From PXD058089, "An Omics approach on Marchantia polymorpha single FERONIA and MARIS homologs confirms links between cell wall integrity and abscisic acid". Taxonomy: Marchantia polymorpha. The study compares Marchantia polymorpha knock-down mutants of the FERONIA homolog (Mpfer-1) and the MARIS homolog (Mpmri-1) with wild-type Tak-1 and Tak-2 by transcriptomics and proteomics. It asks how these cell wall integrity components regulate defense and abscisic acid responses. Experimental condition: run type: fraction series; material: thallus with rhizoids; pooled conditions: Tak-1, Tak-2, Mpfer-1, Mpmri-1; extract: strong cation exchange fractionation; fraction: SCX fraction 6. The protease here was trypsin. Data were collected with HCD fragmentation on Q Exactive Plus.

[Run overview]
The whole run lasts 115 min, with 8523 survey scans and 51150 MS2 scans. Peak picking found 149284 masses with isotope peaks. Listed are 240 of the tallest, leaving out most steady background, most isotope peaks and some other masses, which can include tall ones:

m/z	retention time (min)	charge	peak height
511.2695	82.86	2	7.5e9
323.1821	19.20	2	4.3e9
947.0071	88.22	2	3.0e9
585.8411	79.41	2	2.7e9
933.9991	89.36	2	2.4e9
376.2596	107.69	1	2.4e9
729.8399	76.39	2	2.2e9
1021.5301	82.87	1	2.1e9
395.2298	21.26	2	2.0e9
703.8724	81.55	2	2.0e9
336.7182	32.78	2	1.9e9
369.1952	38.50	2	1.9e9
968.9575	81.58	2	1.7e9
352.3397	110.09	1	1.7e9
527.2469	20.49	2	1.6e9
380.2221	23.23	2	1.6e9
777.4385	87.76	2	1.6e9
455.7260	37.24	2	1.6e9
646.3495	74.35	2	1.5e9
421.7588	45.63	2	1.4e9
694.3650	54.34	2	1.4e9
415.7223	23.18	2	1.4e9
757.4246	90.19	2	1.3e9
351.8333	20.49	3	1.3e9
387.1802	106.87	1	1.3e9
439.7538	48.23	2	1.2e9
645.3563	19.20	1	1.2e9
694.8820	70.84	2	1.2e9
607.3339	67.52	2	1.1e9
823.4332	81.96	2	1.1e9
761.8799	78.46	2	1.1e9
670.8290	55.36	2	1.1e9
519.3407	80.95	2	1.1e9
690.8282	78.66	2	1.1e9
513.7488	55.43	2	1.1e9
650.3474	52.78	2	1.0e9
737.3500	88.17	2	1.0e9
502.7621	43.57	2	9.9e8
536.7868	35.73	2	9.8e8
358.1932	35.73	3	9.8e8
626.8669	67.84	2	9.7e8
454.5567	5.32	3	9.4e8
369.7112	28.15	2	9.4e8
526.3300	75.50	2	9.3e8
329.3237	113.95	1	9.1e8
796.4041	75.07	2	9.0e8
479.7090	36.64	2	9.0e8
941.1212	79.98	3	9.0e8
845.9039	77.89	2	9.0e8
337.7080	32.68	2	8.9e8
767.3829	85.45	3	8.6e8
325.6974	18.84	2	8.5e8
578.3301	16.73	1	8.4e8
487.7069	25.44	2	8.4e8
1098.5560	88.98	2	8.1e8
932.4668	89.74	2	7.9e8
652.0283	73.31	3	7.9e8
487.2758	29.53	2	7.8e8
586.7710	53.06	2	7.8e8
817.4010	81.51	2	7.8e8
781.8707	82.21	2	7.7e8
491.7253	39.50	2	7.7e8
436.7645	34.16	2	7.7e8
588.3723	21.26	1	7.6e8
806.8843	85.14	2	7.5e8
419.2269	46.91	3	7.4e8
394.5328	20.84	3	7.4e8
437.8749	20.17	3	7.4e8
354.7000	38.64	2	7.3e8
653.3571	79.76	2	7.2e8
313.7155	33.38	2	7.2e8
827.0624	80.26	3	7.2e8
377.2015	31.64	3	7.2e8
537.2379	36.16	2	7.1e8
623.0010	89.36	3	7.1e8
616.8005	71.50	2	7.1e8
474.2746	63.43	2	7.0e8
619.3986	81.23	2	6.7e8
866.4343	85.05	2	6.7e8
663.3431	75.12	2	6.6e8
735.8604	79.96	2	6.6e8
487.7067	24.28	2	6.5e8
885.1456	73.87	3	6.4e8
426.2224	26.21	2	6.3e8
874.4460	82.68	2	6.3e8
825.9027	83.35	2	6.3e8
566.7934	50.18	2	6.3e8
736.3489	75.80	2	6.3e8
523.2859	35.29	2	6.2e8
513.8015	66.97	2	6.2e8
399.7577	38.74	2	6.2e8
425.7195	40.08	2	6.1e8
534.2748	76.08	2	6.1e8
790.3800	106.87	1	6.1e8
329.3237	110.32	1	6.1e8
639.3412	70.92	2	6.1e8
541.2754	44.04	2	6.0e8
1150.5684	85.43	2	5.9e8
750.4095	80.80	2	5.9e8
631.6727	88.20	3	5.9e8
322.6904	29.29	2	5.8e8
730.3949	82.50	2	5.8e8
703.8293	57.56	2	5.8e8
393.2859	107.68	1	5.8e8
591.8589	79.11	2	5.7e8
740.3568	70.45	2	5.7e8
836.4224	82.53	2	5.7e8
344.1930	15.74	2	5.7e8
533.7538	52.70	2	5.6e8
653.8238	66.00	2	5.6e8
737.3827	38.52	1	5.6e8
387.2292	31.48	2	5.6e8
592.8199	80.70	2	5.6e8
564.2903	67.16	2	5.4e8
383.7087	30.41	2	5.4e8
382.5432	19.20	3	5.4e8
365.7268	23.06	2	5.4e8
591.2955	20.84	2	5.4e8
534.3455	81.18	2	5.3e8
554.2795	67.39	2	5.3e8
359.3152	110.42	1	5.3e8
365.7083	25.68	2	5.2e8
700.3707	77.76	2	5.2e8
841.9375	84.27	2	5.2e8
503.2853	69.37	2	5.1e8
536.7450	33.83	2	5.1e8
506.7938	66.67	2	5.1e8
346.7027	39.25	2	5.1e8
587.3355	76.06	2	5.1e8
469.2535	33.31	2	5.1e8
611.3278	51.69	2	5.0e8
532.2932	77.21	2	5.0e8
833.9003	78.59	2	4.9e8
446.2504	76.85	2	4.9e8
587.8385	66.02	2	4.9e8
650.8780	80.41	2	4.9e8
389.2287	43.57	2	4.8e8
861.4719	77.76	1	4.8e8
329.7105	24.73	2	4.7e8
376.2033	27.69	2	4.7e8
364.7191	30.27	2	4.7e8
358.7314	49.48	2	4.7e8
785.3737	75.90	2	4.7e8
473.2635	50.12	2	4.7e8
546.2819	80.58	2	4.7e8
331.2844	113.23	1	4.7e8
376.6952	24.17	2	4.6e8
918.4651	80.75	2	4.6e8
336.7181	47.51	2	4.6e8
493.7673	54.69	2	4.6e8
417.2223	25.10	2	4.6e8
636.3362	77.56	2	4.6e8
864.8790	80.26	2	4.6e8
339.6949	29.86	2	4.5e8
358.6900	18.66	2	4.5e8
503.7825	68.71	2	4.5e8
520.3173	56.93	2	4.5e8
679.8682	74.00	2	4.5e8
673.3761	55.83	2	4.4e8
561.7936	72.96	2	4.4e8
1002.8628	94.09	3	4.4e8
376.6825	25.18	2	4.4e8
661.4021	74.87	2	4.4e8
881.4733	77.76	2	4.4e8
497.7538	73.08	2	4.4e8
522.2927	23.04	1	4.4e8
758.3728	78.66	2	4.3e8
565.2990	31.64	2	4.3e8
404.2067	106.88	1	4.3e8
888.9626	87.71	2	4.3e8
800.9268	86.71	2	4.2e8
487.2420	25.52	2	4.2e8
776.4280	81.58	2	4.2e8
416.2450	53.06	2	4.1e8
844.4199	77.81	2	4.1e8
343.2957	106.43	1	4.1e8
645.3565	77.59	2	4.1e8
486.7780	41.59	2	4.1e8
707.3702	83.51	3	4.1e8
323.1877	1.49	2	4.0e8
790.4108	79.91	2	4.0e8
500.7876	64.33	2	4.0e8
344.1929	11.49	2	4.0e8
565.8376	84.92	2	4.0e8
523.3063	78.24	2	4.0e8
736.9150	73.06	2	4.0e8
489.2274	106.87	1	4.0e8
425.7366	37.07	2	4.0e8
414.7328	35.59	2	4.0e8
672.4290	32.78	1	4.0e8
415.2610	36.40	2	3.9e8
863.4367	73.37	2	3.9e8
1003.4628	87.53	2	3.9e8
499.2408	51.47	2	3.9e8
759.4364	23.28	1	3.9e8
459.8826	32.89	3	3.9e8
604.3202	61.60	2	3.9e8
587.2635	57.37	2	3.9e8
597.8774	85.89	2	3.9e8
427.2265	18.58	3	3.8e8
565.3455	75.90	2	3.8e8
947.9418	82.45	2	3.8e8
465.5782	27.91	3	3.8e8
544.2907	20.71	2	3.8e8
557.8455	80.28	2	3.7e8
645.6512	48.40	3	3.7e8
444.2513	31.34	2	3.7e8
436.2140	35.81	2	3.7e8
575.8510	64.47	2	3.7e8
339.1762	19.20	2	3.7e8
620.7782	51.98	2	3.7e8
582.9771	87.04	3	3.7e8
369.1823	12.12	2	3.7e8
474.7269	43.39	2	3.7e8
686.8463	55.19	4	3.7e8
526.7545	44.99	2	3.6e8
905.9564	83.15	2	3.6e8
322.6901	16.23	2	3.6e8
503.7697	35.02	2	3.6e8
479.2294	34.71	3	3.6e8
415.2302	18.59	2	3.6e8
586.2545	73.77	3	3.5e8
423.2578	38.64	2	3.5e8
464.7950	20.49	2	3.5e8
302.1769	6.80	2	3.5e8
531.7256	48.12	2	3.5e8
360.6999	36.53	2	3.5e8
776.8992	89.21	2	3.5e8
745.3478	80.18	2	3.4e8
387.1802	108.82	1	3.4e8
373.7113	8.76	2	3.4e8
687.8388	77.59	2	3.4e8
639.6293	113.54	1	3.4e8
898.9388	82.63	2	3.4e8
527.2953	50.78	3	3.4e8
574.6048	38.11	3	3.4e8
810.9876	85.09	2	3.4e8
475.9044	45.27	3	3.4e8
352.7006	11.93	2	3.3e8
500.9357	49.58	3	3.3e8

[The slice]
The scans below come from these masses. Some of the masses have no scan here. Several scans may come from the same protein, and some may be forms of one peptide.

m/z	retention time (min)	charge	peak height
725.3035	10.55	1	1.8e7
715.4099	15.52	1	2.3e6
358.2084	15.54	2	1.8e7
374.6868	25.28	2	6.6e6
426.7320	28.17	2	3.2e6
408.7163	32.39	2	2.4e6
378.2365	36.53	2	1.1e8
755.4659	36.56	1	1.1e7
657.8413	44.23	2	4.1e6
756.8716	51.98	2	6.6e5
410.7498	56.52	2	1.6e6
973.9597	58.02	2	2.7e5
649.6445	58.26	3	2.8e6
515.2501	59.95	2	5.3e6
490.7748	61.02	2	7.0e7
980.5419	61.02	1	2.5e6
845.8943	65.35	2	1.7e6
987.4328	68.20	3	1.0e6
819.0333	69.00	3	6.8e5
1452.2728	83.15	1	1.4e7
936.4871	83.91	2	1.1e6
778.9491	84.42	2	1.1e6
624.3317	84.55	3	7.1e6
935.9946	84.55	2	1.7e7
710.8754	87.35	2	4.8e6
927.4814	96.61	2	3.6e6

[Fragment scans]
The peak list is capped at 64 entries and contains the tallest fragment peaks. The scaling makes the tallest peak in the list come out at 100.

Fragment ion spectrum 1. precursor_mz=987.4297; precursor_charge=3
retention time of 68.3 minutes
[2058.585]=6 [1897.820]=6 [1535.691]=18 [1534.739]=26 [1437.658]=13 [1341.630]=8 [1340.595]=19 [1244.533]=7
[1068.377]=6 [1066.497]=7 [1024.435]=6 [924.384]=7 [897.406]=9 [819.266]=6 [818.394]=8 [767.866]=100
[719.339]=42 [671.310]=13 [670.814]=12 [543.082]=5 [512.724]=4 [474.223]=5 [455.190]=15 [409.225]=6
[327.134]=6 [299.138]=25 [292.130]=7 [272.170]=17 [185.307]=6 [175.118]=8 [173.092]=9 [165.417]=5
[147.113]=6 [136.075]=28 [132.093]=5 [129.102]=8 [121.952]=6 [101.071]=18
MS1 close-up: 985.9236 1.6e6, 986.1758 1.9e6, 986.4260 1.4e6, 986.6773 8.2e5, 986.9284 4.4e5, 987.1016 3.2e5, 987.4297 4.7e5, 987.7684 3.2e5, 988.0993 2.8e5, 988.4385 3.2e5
Best match: YYQAGSSEM[+15.9949]YGATPPPQDEDTVFHPR selected as M+1 85%
Explained peaks:
mz,ion
175.12,y1
272.17,y2
409.23,y3
670.81,y11^2
1437.66,y12
719.34,y12^2
1534.74,y13
767.87,y13^2
818.39,y14^2
327.13,b2
455.19,b3
1244.53,y23-NH3^2
299.14,a2
173.09,int AT
292.13,int YQ
101.07,imm. Q
136.08,imm. Y
671.31,y11^2 isotope

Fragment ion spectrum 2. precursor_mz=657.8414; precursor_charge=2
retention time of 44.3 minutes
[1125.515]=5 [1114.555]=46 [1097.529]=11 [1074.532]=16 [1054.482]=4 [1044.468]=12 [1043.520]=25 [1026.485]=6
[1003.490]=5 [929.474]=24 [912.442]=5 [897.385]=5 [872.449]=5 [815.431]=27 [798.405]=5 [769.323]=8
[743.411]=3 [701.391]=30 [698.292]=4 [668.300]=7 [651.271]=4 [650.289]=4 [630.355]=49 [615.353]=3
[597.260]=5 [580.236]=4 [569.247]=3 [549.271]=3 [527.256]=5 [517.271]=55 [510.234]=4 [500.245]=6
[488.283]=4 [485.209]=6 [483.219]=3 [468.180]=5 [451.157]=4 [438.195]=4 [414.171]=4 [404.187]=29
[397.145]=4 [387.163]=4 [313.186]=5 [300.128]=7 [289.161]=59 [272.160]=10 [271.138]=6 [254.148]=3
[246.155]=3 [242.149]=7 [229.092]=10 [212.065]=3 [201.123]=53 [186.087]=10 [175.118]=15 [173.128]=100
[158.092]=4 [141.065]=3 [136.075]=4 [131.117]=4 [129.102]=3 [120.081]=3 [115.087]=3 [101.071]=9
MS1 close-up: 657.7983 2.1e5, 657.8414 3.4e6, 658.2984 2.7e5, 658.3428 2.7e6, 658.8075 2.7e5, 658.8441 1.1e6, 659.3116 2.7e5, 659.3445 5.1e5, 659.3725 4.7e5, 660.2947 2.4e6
Best match: SIANNNAIIDNR 99%
Explained peaks:
mz,ion
175.12,y1
289.16,y2
404.19,y3
517.27,y4
630.36,y5
701.39,y6
815.43,y7
929.47,y8
1043.52,y9
1114.56,y10
201.12,b2
272.16,b3
500.25,b5
798.41,b8
158.09,y1-NH3
387.16,y3-NH3
912.44,y8-NH3
1026.49,y9-NH3
1097.53,y10-NH3
549.27,y10-NH3^2
254.15,b3-H2O
483.22,b5-NH3
597.26,b6-NH3
668.30,b7-NH3
173.13,a2
186.09,int AN
229.09,int NN
300.13,int ANN
414.17,int ANNN
Probably co-isolated: LQAMEQQAQLR, charge 2, m/z 658.34; its peaks: b2 242.15, b3 313.19, y5 615.35, y6 743.41, y7 872.45, y8 1003.49, y9 1074.53

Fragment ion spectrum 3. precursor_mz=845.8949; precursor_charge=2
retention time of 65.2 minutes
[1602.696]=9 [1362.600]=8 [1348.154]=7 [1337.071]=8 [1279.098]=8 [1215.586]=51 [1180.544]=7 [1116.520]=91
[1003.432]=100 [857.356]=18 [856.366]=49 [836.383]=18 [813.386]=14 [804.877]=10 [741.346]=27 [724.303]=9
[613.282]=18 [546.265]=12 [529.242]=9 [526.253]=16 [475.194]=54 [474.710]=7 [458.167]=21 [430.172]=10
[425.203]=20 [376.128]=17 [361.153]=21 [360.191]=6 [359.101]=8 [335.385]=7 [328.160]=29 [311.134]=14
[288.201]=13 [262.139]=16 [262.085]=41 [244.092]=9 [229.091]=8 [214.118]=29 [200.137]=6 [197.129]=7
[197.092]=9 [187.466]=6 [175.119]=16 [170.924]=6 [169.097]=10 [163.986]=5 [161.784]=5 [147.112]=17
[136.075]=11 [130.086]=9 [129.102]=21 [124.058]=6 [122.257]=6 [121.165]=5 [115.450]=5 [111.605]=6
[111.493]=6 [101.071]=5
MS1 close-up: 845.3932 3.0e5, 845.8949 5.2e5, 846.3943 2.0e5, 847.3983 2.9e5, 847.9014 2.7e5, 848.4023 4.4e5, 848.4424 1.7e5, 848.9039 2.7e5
Best match: VNNM[+15.9949]VLFDQSTYDK selected as M+1 99%
Explained peaks:
mz,ion
147.11,y1
262.14,y2
425.20,y3
526.25,y4
613.28,y5
741.35,y6
856.37,y7
1003.43,y8
1116.52,y9
1215.59,y10
214.12,b2
328.16,b3
475.19,b4
129.10,y1-H2O
130.09,y1-NH3
197.09,b2-NH3
311.13,b3-NH3
458.17,b4-NH3
836.38,prec-H2O^2
229.09,int NN
244.09,int DQ
262.09,int NM[+15.9949]
360.19,int M[+15.9949]VL
361.15,int NM[+15.9949]V
376.13,int NNM[+15.9949]
101.07,imm. Q
136.08,imm. Y

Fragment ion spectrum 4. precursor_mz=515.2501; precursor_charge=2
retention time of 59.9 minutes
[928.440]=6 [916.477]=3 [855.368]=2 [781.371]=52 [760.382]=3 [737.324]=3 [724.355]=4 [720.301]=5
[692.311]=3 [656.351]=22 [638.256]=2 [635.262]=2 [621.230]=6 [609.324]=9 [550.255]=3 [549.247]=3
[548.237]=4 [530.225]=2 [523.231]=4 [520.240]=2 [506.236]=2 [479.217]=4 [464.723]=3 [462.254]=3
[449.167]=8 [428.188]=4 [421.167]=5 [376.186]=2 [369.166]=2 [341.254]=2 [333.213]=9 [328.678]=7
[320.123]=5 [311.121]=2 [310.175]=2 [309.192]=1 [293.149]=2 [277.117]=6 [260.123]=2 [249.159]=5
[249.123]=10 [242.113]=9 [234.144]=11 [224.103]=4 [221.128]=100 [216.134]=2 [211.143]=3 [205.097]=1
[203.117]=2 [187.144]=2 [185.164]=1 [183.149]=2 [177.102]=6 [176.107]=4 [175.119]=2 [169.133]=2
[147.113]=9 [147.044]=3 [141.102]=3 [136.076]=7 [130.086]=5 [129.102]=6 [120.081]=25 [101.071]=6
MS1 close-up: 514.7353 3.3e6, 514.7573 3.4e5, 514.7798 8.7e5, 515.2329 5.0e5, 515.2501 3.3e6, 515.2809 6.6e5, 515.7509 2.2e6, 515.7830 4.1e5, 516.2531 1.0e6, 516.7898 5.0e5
Best match: TFGDFEVSK 99%
Explained peaks:
mz,ion
147.11,y1
234.14,y2
333.21,y3
462.25,y4
609.32,y5
724.36,y6
781.37,y7
928.44,y8
464.72,y8^2
249.12,b2
421.17,b4
129.10,y1-H2O
130.09,y1-NH3
216.13,y2-H2O
221.13,a2
506.24,prec-H2O^2
177.10,int FG-CO
205.10,int FG
277.12,int FE
320.12,int FGD
376.19,int FEV
449.17,int GDFE
120.08,imm. F

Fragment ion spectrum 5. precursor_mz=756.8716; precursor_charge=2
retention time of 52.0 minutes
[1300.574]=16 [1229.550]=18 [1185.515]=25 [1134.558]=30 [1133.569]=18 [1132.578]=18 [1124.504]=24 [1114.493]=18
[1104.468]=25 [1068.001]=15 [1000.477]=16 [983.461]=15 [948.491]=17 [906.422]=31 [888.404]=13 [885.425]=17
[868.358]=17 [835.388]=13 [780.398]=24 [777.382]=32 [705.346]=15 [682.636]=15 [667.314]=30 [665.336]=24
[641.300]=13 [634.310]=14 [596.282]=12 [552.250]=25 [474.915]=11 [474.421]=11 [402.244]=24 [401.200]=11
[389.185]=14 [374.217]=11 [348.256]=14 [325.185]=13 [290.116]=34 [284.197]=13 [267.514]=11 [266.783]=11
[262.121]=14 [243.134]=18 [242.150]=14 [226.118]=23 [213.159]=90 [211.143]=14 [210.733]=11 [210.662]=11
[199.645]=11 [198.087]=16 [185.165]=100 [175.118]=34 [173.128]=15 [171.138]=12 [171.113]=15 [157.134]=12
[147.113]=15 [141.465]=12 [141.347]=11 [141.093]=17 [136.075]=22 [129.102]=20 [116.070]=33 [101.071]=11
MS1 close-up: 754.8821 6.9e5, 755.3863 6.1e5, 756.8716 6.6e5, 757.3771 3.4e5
Best match: VLADNGYIASHQQP 90%
Explained peaks:
mz,ion
116.07,y1
596.28,y5
667.31,y6
780.40,y7
1000.48,y9
1229.55,y11
1300.57,y12
213.16,b2
284.20,b3
226.12,y2-H2O
983.46,y9-NH3
185.17,a2
101.07,imm. Q
136.08,imm. Y

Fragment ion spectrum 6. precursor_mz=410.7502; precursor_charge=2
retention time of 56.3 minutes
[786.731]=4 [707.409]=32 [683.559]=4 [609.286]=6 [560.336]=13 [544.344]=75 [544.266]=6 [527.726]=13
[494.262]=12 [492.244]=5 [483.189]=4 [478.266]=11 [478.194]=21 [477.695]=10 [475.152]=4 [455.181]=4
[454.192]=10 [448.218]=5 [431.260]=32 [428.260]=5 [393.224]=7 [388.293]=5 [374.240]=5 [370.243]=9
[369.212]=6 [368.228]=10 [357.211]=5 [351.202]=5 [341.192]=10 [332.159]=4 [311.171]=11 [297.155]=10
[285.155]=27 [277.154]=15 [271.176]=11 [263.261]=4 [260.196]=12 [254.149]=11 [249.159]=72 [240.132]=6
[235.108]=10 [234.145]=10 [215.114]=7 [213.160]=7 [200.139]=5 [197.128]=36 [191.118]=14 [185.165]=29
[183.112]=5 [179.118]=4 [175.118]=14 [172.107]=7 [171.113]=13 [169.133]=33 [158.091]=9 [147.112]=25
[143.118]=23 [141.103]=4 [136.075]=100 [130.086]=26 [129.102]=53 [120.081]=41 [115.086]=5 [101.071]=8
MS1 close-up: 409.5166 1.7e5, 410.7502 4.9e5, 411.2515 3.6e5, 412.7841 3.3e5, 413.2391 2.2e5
Best match: LYLGNLK 99%
Explained peaks:
mz,ion
147.11,y1
260.20,y2
374.24,y3
431.26,y4
544.34,y5
707.41,y6
277.15,b2
129.10,y1-H2O
130.09,y1-NH3
357.21,y3-NH3
249.16,a2
285.16,int LGN
448.22,int YLGN
136.08,imm. Y

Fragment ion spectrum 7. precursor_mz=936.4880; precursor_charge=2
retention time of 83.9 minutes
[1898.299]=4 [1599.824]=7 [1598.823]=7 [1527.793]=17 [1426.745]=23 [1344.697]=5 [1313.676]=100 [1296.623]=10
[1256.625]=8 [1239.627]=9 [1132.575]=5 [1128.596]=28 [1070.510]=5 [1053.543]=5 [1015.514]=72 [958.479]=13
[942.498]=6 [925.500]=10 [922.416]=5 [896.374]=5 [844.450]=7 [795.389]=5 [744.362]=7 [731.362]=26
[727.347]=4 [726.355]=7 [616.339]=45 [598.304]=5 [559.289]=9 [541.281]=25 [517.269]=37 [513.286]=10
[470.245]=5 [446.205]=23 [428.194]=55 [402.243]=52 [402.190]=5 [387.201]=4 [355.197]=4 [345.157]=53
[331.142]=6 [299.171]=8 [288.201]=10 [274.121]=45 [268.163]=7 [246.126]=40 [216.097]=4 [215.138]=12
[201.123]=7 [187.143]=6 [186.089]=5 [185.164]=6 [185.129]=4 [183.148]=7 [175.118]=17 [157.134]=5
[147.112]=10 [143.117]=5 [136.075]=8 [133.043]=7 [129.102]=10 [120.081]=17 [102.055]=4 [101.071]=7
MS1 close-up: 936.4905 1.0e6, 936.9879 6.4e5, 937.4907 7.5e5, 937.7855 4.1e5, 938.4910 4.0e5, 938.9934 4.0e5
Best match: C[+57.0215]LATIGQIGNIDVN[+0.9840]NLR 98%
Explained peaks:
mz,ion
175.12,y1
288.20,y2
402.24,y3
517.27,y4
616.34,y5
731.36,y6
844.45,y7
958.48,y8
1015.51,y9
1128.60,y10
1313.68,y12
1426.75,y13
1527.79,y14
1598.82,y15
274.12,b2
345.16,b3
446.21,b4
559.29,b5
744.36,b7
1256.63,b12
1239.63,y11-NH3
428.19,b4-H2O
541.28,b5-H2O
598.30,b6-H2O
726.36,b7-H2O
727.35,b7-NH3
133.04,a1
246.13,a2
157.13,int LA-CO
185.13,int LA
187.14,int TI-CO
215.14,int TI
299.17,int IGQ
101.07,imm. Q
1599.82,y15 isotope

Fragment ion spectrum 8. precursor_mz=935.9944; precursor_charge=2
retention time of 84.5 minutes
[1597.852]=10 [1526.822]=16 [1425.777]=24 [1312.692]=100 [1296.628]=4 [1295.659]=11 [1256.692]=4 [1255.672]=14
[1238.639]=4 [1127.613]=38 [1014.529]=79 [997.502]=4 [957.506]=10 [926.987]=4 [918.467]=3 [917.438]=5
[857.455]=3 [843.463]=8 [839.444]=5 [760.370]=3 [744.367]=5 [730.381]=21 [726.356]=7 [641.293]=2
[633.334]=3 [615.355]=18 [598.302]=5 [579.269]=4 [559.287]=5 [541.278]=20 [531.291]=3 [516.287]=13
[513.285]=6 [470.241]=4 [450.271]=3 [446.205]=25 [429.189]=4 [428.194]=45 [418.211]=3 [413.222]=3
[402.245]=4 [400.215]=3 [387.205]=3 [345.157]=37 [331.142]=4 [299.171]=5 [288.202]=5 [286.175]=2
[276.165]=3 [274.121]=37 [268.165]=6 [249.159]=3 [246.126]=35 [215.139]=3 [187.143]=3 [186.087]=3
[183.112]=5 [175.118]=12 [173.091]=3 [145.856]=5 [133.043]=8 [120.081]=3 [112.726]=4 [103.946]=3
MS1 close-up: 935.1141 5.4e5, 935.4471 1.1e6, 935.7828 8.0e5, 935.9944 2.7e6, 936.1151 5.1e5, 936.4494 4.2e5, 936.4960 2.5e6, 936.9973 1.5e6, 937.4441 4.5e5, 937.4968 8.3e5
Relative to scan 7, this peptide measures about 0.99 Da lighter. Shared peaks include that scan's b2, b3, b4, b5, b7, y1, y2 and y3. Shifted by that mass: that scan's y4 to 516.29, y5 to 615.36, y6 to 730.38, y7 to 843.46, y8 to 957.51.
Best match: C[+57.0215]LATIGQIGNIDVNNLR 99%
Explained peaks:
mz,ion
175.12,y1
288.20,y2
402.25,y3
516.29,y4
615.36,y5
730.38,y6
843.46,y7
957.51,y8
1014.53,y9
1127.61,y10
1255.67,y11
1312.69,y12
1425.78,y13
1526.82,y14
1597.85,y15
274.12,b2
345.16,b3
446.21,b4
559.29,b5
744.37,b7
857.46,b8
997.50,y9-NH3
1295.66,y12-NH3
428.19,b4-H2O
541.28,b5-H2O
598.30,b6-H2O
726.36,b7-H2O
839.44,b8-H2O
133.04,a1
246.13,a2
418.21,a4
531.29,a5
926.99,prec-H2O^2
173.09,int AT
186.09,int GQ
187.14,int TI-CO
215.14,int TI
268.17,int LAT-H2O
286.18,int LAT
299.17,int IGQ
400.22,int TIGQ

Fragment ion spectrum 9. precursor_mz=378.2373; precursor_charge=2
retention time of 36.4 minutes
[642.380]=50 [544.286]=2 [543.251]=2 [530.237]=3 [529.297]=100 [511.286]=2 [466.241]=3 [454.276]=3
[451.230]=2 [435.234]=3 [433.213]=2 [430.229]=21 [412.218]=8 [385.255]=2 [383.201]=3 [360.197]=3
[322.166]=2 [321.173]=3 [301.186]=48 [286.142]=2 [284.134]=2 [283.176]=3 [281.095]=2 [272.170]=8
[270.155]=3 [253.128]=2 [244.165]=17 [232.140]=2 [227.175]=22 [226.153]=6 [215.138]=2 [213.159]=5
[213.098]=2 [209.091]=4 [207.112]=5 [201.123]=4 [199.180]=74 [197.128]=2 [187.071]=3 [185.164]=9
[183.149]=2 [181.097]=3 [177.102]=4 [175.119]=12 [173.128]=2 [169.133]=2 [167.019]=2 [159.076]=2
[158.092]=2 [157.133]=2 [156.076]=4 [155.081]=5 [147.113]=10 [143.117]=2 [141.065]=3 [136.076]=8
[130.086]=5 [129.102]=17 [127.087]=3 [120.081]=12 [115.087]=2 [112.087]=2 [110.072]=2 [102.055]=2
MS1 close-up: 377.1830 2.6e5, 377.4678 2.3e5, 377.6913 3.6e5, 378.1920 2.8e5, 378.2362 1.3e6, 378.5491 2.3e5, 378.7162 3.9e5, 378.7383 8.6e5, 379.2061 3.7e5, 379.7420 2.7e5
Best match: LLVEGPK 99%
Explained peaks:
mz,ion
147.11,y1
244.17,y2
301.19,y3
430.23,y4
529.30,y5
642.38,y6
227.18,b2
129.10,y1-H2O
130.09,y1-NH3
226.15,y2-H2O
283.18,y3-H2O
412.22,y4-H2O
511.29,y5-H2O
199.18,a2
127.09,int GP-CO
155.08,int GP
159.08,int EG-CO
185.16,int LV-CO
187.07,int EG
213.16,int LV
286.14,int VEG
102.06,imm. E

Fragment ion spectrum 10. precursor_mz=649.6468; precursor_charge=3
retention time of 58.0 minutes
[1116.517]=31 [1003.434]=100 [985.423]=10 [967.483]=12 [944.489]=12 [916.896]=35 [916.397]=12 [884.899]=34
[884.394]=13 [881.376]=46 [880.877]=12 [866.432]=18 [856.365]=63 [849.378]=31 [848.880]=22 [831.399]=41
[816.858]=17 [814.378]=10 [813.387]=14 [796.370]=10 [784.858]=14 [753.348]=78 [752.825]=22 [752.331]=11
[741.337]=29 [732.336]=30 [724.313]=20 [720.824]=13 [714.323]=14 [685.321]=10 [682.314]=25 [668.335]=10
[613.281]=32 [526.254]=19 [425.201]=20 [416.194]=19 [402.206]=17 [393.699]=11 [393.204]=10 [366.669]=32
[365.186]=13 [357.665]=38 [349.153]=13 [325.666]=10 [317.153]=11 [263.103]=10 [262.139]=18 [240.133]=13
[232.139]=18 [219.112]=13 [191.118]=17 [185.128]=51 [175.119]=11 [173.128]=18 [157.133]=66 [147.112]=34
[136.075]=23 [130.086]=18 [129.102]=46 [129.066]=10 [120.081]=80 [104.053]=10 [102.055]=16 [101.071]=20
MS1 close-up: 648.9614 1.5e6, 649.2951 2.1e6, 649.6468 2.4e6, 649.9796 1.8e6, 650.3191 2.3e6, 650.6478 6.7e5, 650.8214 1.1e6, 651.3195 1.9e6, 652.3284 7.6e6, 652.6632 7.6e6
Best match: EKVNNM[+15.9949]VLFDQSTYDK 99%
Explained peaks:
mz,ion
147.11,y1
262.14,y2
425.20,y3
526.25,y4
613.28,y5
741.34,y6
856.37,y7
1003.43,y8
1116.52,y9
732.34,b6
366.67,b6^2
831.40,b7
944.49,b8
129.10,y1-H2O
130.09,y1-NH3
724.31,y6-NH3
985.42,y8-H2O
240.13,b2-H2O
668.34,b6-CH4SO
714.32,b6-H2O
357.67,b6-H2O^2
813.39,b7-H2O
814.38,b7-NH3
753.35,b13-NH3^2
102.06,a1
263.10,int FD
101.07,imm. Q
104.05,imm. M
120.08,imm. F
136.08,imm. Y

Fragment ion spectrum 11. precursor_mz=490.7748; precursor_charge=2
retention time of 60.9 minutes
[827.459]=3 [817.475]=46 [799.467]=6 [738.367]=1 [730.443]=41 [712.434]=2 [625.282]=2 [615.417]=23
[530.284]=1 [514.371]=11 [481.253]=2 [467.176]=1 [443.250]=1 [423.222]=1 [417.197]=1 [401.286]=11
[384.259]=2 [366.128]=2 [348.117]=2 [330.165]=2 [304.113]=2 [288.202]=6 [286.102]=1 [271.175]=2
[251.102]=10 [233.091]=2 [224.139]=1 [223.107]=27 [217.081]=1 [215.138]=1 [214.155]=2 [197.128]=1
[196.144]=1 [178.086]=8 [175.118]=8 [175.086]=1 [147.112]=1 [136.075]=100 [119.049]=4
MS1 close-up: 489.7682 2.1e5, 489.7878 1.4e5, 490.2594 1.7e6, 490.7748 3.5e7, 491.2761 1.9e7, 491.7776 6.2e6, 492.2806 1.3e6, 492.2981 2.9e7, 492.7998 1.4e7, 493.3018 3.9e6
Best match: YSDTLILR 99%
Explained peaks:
mz,ion
175.12,y1
288.20,y2
401.29,y3
514.37,y4
615.42,y5
730.44,y6
817.48,y7
251.10,b2
366.13,b3
467.18,b4
271.18,y2-NH3
384.26,y3-NH3
712.43,y6-H2O
799.47,y7-H2O
233.09,b2-H2O
348.12,b3-H2O
223.11,a2
197.13,int TL-H2O
215.14,int TL
217.08,int DT
286.10,int SDT-H2O
304.11,int SDT
330.17,int DTL
417.20,int SDTL
443.25,int DTLI
136.08,imm. Y

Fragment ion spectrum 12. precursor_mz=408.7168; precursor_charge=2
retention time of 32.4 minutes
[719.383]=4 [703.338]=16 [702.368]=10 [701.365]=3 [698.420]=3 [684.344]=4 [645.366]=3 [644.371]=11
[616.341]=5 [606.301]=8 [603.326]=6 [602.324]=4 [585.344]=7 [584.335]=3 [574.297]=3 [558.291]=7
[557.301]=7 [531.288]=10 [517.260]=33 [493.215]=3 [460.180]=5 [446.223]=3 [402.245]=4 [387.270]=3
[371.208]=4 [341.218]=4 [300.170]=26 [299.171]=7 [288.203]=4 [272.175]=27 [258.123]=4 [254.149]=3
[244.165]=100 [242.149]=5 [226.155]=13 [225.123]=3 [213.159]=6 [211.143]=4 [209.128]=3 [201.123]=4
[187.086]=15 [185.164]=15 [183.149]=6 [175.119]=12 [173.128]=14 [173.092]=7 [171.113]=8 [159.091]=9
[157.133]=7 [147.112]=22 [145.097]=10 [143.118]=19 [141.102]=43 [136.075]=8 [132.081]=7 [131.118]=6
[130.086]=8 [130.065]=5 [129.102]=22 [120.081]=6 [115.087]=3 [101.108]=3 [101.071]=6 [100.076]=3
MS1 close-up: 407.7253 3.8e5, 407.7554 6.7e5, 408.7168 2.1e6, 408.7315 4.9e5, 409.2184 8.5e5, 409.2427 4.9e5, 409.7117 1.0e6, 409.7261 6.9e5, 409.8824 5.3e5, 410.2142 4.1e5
Best match: LWASDPK 99%
Explained peaks:
mz,ion
147.11,y1
244.17,y2
446.22,y4
517.26,y5
703.34,y6
300.17,b2
371.21,b3
129.10,y1-H2O
130.09,y1-NH3
226.16,y2-H2O
272.18,a2
460.18,int WASD
101.11,imm. K
159.09,imm. W

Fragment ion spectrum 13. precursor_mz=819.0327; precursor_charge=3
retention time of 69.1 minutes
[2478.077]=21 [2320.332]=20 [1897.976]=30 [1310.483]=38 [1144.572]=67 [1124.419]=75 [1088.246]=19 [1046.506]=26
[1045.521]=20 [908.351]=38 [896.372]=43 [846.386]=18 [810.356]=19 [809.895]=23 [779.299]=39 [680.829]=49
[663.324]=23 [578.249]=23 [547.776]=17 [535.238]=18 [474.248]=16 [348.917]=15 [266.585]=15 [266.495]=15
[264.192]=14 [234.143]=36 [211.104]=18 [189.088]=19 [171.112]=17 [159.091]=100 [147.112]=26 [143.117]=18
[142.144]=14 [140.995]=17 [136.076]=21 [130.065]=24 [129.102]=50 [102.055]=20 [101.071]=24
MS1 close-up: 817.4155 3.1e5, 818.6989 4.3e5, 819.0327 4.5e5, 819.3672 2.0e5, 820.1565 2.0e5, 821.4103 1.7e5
Best match: LKEYEPPTSVWSEEDEDADSK selected as M+1 90%
Explained peaks:
mz,ion
147.11,y1
234.14,y2
535.24,y5
779.30,y7
908.35,y8
1124.42,y10
1310.48,y11
896.37,y16^2
663.32,b5
1045.52,b9
1144.57,b10
129.10,y1-H2O
189.09,int TS
102.06,imm. E
136.08,imm. Y
159.09,imm. W

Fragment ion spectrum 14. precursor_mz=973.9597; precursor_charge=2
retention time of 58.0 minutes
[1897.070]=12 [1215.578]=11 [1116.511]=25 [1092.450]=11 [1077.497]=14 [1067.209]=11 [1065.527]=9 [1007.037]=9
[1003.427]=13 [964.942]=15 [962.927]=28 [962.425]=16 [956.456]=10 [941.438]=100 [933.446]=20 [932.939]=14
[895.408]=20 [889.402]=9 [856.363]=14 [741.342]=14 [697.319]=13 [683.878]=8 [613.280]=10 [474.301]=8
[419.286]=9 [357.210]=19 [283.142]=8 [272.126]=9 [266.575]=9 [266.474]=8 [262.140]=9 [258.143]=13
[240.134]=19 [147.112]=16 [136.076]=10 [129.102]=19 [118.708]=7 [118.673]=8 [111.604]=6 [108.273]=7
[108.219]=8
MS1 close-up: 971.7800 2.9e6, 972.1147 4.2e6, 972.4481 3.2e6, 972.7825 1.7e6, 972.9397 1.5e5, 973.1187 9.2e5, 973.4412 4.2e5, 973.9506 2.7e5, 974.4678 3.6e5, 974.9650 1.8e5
Same neutral mass as scan 10, at another charge and at about the same time. Recurring here: that scan's y1, y2, y5, y6, y7, y8 and y9.
Best match: EKVNNM[+15.9949]VLFDQSTYDK 99%
Explained peaks:
mz,ion
147.11,y1
262.14,y2
613.28,y5
741.34,y6
856.36,y7
1003.43,y8
1116.51,y9
1215.58,y10
258.14,b2
357.21,b3
129.10,y1-H2O
240.13,b2-H2O
964.94,prec-H2O^2
136.08,imm. Y

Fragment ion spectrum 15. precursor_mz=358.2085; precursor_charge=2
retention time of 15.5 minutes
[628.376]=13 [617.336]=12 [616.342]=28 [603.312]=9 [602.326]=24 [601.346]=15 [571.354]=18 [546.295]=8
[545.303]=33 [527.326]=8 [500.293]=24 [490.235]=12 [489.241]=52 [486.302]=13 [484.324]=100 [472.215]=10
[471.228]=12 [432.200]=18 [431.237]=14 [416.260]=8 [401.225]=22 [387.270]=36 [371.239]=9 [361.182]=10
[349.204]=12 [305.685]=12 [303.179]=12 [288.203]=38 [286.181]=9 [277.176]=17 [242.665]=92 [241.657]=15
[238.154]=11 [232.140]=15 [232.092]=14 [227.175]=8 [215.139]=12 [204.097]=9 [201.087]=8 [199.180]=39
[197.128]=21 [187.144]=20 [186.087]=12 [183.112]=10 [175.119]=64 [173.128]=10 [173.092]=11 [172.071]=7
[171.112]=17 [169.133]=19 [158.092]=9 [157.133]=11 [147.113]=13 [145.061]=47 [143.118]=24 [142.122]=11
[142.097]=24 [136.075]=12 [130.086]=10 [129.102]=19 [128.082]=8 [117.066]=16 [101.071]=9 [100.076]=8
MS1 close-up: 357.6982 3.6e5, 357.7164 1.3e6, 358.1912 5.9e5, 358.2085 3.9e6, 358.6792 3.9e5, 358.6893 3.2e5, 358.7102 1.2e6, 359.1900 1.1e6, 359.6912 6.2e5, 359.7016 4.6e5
Best match: SGSPVIR 90%
Explained peaks:
mz,ion
175.12,y1
288.20,y2
387.27,y3
484.32,y4
242.67,y4^2
571.35,y5
286.18,y5^2
628.38,y6
145.06,b2
232.09,b3
158.09,y1-NH3
277.18,y5-H2O^2
305.69,y6-H2O^2
117.07,a2
204.10,a3
349.20,prec-H2O^2
169.13,int PV-CO
197.13,int PV

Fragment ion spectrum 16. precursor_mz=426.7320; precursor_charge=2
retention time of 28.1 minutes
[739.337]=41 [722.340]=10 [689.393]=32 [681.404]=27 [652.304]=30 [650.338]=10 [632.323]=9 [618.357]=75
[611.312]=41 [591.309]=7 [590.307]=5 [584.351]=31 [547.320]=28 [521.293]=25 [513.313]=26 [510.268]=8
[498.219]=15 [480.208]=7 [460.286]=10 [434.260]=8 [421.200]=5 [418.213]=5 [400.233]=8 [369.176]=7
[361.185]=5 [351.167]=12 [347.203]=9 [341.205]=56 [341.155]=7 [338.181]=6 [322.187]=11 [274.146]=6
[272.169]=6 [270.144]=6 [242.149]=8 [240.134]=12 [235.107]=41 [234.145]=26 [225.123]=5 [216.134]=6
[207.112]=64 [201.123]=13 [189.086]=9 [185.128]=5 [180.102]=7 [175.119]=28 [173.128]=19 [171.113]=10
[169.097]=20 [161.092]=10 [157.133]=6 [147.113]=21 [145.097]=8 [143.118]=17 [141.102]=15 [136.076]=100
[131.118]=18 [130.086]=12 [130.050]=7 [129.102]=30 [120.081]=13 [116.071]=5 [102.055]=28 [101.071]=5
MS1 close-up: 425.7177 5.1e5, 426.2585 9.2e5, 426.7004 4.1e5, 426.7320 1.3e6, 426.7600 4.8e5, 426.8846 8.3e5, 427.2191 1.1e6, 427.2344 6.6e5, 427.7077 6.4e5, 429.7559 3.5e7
Best match: YAASIATR 99%
Explained peaks:
mz,ion
175.12,y1
347.20,y3
460.29,y4
547.32,y5
618.36,y6
689.39,y7
235.11,b2
207.11,a2
136.08,imm. Y
Probably co-isolated: VAPAIQPR, charge 2, m/z 426.26; its peaks: b2 171.11, y2 272.17, y3 400.23, y4 513.31, y5 584.35, y6 681.40

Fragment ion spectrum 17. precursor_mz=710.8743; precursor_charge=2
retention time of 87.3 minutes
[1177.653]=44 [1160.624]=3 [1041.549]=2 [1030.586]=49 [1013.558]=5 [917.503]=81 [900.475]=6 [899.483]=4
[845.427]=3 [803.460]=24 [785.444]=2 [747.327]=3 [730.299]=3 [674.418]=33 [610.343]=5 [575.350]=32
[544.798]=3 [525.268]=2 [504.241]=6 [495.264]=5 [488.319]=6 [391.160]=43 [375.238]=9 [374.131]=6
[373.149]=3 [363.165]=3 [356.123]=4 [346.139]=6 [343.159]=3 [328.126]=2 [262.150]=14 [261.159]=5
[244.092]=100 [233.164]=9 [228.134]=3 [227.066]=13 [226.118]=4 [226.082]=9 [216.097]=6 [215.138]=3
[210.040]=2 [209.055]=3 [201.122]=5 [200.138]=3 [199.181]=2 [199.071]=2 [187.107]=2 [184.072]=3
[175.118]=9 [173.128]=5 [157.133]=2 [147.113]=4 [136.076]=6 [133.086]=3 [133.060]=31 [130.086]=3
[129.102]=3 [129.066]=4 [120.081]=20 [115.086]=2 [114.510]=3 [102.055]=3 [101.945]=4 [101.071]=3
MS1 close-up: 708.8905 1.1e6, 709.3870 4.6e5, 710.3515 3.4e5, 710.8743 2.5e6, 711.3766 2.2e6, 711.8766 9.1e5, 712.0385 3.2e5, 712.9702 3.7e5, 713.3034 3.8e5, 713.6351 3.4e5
Best match: DQFLNEVSLLSR 99%
Explained peaks:
mz,ion
175.12,y1
262.15,y2
488.32,y4
575.35,y5
674.42,y6
803.46,y7
917.50,y8
1030.59,y9
1177.65,y10
244.09,b2
391.16,b3
504.24,b4
747.33,b6
785.44,y7-H2O
900.48,y8-NH3
1013.56,y9-NH3
1160.62,y10-NH3
226.08,b2-H2O
227.07,b2-NH3
373.15,b3-H2O
374.13,b3-NH3
730.30,b6-NH3
216.10,a2
363.17,a3
173.13,int SL-CO
187.11,int VS
200.14,int LN-CO
201.12,int SL
228.13,int LN
233.16,int FL-CO
261.16,int FL
343.16,int NEV
101.07,imm. Q
102.06,imm. E
120.08,imm. F

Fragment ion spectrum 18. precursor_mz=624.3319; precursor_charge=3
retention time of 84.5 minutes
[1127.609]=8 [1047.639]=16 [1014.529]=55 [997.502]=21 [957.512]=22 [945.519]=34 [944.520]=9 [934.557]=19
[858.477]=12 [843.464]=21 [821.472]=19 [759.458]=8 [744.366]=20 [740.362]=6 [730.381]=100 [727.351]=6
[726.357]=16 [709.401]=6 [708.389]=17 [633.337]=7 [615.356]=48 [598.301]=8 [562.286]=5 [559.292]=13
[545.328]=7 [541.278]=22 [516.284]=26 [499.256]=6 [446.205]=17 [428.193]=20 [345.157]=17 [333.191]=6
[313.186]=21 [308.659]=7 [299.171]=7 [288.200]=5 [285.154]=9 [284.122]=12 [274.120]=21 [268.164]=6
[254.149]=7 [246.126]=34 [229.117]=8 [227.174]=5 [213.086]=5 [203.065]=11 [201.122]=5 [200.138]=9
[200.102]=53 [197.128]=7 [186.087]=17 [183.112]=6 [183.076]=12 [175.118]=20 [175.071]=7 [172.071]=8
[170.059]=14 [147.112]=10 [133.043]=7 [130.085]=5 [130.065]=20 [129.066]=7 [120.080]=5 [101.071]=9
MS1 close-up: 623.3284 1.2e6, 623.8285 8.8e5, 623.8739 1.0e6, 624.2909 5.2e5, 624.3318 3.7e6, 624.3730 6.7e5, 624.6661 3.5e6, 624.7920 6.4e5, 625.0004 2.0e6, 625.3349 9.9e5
Same neutral mass as scan 8, at another charge and at about the same time. The peaks in common include scan 8's y2, y4, y5, y6, y7, y8, y9 and y10.
Best match: C[+57.0215]LATIGQIGNIDVNNLR 99%
Explained peaks:
mz,ion
175.12,y1
288.20,y2
516.28,y4
615.36,y5
730.38,y6
843.46,y7
957.51,y8
1014.53,y9
1127.61,y10
274.12,b2
345.16,b3
446.21,b4
559.29,b5
744.37,b7
499.26,y4-NH3
997.50,y9-NH3
428.19,b4-H2O
541.28,b5-H2O
598.30,b6-H2O
726.36,b7-H2O
727.35,b7-NH3
133.04,a1
246.13,a2
172.07,int GN
186.09,int GQ
201.12,int ID-CO
229.12,int ID
285.15,int IGN
299.17,int IGQ
101.07,imm. Q
Probably co-isolated: AQILIYGDLIK, charge 2, m/z 623.87; its peaks: y1 147.11, b2 200.10, b3 313.19, y5 545.33, y6 708.39, y7 821.47, y8 934.56, y9 1047.64

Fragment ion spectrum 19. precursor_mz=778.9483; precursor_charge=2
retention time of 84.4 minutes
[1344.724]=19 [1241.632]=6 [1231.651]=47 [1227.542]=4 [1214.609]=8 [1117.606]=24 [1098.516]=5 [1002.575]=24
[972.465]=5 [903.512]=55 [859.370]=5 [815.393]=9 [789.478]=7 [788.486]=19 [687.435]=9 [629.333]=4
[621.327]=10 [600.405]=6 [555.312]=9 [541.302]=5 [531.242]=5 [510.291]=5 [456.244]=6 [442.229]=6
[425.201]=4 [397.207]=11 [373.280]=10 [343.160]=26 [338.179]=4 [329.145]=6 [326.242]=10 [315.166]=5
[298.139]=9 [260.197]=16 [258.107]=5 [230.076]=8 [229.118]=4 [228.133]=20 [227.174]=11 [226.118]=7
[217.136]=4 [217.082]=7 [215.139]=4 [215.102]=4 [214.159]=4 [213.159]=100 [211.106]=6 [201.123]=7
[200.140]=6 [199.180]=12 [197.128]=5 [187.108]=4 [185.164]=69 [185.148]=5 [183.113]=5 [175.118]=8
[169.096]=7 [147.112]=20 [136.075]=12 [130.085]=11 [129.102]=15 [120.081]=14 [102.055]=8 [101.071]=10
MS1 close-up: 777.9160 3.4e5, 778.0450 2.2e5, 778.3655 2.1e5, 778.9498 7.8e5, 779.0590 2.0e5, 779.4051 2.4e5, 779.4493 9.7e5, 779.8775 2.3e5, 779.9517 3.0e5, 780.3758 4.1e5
Best match: VLLNDVDTSNLILK 99%
Explained peaks:
mz,ion
147.11,y1
260.20,y2
373.28,y3
600.41,y5
687.44,y6
788.49,y7
903.51,y8
1002.58,y9
1117.61,y10
1231.65,y11
1344.72,y12
213.16,b2
326.24,b3
555.31,b5
129.10,y1-H2O
130.09,y1-NH3
185.16,a2
187.11,int DV-CO
199.18,int LL-CO
200.14,int LN-CO
215.10,int DV
217.08,int DT
227.17,int LL
228.13,int LN
230.08,int ND
315.17,int SNL
329.15,int NDV
343.16,int LND
442.23,int LNDV
456.24,int LLND

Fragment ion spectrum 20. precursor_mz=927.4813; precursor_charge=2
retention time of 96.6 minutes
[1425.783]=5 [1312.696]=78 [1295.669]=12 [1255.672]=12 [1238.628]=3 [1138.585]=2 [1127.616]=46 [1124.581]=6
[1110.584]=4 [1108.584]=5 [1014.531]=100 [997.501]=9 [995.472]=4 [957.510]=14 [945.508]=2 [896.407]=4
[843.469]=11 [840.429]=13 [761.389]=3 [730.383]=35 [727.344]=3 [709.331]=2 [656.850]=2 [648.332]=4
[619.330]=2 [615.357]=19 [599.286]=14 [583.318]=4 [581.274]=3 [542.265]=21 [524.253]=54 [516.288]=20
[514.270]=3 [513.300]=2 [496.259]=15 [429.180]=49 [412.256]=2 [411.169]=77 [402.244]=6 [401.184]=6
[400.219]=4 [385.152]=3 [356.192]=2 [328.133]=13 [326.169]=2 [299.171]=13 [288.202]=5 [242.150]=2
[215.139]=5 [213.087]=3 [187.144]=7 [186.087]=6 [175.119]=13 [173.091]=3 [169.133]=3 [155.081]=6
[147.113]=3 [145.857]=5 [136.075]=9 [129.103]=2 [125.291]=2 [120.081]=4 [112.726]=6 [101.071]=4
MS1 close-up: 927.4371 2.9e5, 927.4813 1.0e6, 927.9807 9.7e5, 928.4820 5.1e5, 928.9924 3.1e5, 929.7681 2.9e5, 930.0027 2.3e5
Against scan 18, this peptide measures about 17.03 Da lighter. Recurring here: scan 18's y2, y4, y5, y6, y7, y8, y9 and y10. Moved by the same mass: scan 18's b3 to 328.13, b4 to 429.18, b5 to 542.27, b7 to 727.34.
Best match: C[+39.9949]LATIGQIGNIDVNNLR 70%
Explained peaks:
mz,ion
175.12,y1
288.20,y2
402.24,y3
516.29,y4
615.36,y5
730.38,y6
843.47,y7
957.51,y8
1014.53,y9
1127.62,y10
1255.67,y11
1312.70,y12
656.85,y12^2
1425.78,y13
328.13,b3
429.18,b4
542.27,b5
599.29,b6
727.34,b7
840.43,b8
1124.58,b11
997.50,y9-NH3
1110.58,y10-NH3
619.33,y11-H2O^2
1295.67,y12-NH3
648.33,y12-NH3^2
411.17,b4-H2O
524.25,b5-H2O
581.27,b6-H2O
709.33,b7-H2O
401.18,a4
514.27,a5
155.08,int AT-H2O
173.09,int AT
186.09,int GQ
187.14,int TI-CO
215.14,int TI
242.15,int QI
299.17,int IGQ
356.19,int GQIG
400.22,int TIGQ
412.26,int IGQI
101.07,imm. Q

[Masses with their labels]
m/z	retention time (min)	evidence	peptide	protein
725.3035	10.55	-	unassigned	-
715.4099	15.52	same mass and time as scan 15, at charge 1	SGSPVIR	non-specific serine/threonine protein kinase (A0A176VTL0)
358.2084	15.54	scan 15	SGSPVIR	non-specific serine/threonine protein kinase (A0A176VTL0)
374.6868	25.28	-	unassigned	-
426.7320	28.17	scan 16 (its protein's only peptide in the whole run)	YAASIATR	TOG domain-containing protein (A0AAF6BJG2) (rests on one peptide)
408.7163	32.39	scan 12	LWASDPK	non-specific serine/threonine protein kinase (A0A176VTL0)
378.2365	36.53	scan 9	LLVEGPK	40S ribosomal protein S25 (A0A176W4Z5)
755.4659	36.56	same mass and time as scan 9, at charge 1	LLVEGPK	40S ribosomal protein S25 (A0A176W4Z5)
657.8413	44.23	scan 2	SIANNNAIIDNR	non-specific serine/threonine protein kinase (A0A176VTL0)
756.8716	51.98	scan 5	VLADNGYIASHQQP	GDP-mannose 4,6-dehydratase (A0A176WK22)
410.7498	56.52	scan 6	LYLGNLK	a variant or close relative of GDP-mannose 4,6-dehydratase (A0A176WK22)
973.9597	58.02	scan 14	EKVNNM[+15.9949]VLFDQSTYDK	40S ribosomal protein S25 (A0A176W4Z5)
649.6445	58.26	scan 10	EKVNNM[+15.9949]VLFDQSTYDK	40S ribosomal protein S25 (A0A176W4Z5)
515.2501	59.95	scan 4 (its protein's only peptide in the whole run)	TFGDFEVSK	J domain-containing protein (A0AAF6AMS5) (rests on one peptide)
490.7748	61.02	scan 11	YSDTLILR	rpl2
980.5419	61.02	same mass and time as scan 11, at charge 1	YSDTLILR	rpl2
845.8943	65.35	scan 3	VNNM[+15.9949]VLFDQSTYDK selected as M+1	40S ribosomal protein S25 (A0A176W4Z5)
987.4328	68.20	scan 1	YYQAGSSEM[+15.9949]YGATPPPQDEDTVFHPR selected as M+1	a variant or close relative of GDP-mannose 4,6-dehydratase (A0A176WK22)
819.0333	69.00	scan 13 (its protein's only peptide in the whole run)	LKEYEPPTSVWSEEDEDADSK selected as M+1	J domain-containing protein (A0AAF6AMS5) (rests on one peptide)
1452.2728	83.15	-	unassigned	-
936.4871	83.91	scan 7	C[+57.0215]LATIGQIGNIDVN[+0.9840]NLR	a variant or close relative of rpl2
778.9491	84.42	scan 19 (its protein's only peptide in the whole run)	VLLNDVDTSNLILK	Inositol polyphosphate-related phosphatase domain-containing protein (A0AAF6AYC0) (rests on one peptide)
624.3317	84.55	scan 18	C[+57.0215]LATIGQIGNIDVNNLR	a variant or close relative of rpl2
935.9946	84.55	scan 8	C[+57.0215]LATIGQIGNIDVNNLR	a variant or close relative of rpl2
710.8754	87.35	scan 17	DQFLNEVSLLSR	non-specific serine/threonine protein kinase (A0A176VTL0)
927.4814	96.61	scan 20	C[+39.9949]LATIGQIGNIDVNNLR (uncertain)	a variant or close relative of rpl2, if the peptide is right

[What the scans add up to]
- Scans 1, 5 and 6: 3 peptides of GDP-mannose 4,6-dehydratase (AXG93_673s1280, A0A176WK22) or of its close relatives.
- Scans 2, 12, 15 and 17: 4 peptides of non-specific serine/threonine protein kinase (AXG93_285s1220, A0A176VTL0). These scans cover residues 209-215, 224-230, 236-247 and 658-669 of its 980 residues.
- Scans 3, 9, 10 and 14: 3 peptides of 40S ribosomal protein S25 (AXG93_136s1190, A0A176W4Z5). These scans cover residues 80-102 of its 153 residues.
- Scans 4 and 13: 2 peptides of J domain-containing protein (Mp_1g07970, A0AAF6AMS5). These scans cover residues 143-151 and 216-236 of its 305 residues.
- Scans 7, 8, 11 and 18: 2 peptides of Large ribosomal subunit protein uL2c (rpl2, P06378) or of its close relatives. Scan 20 may belong here too.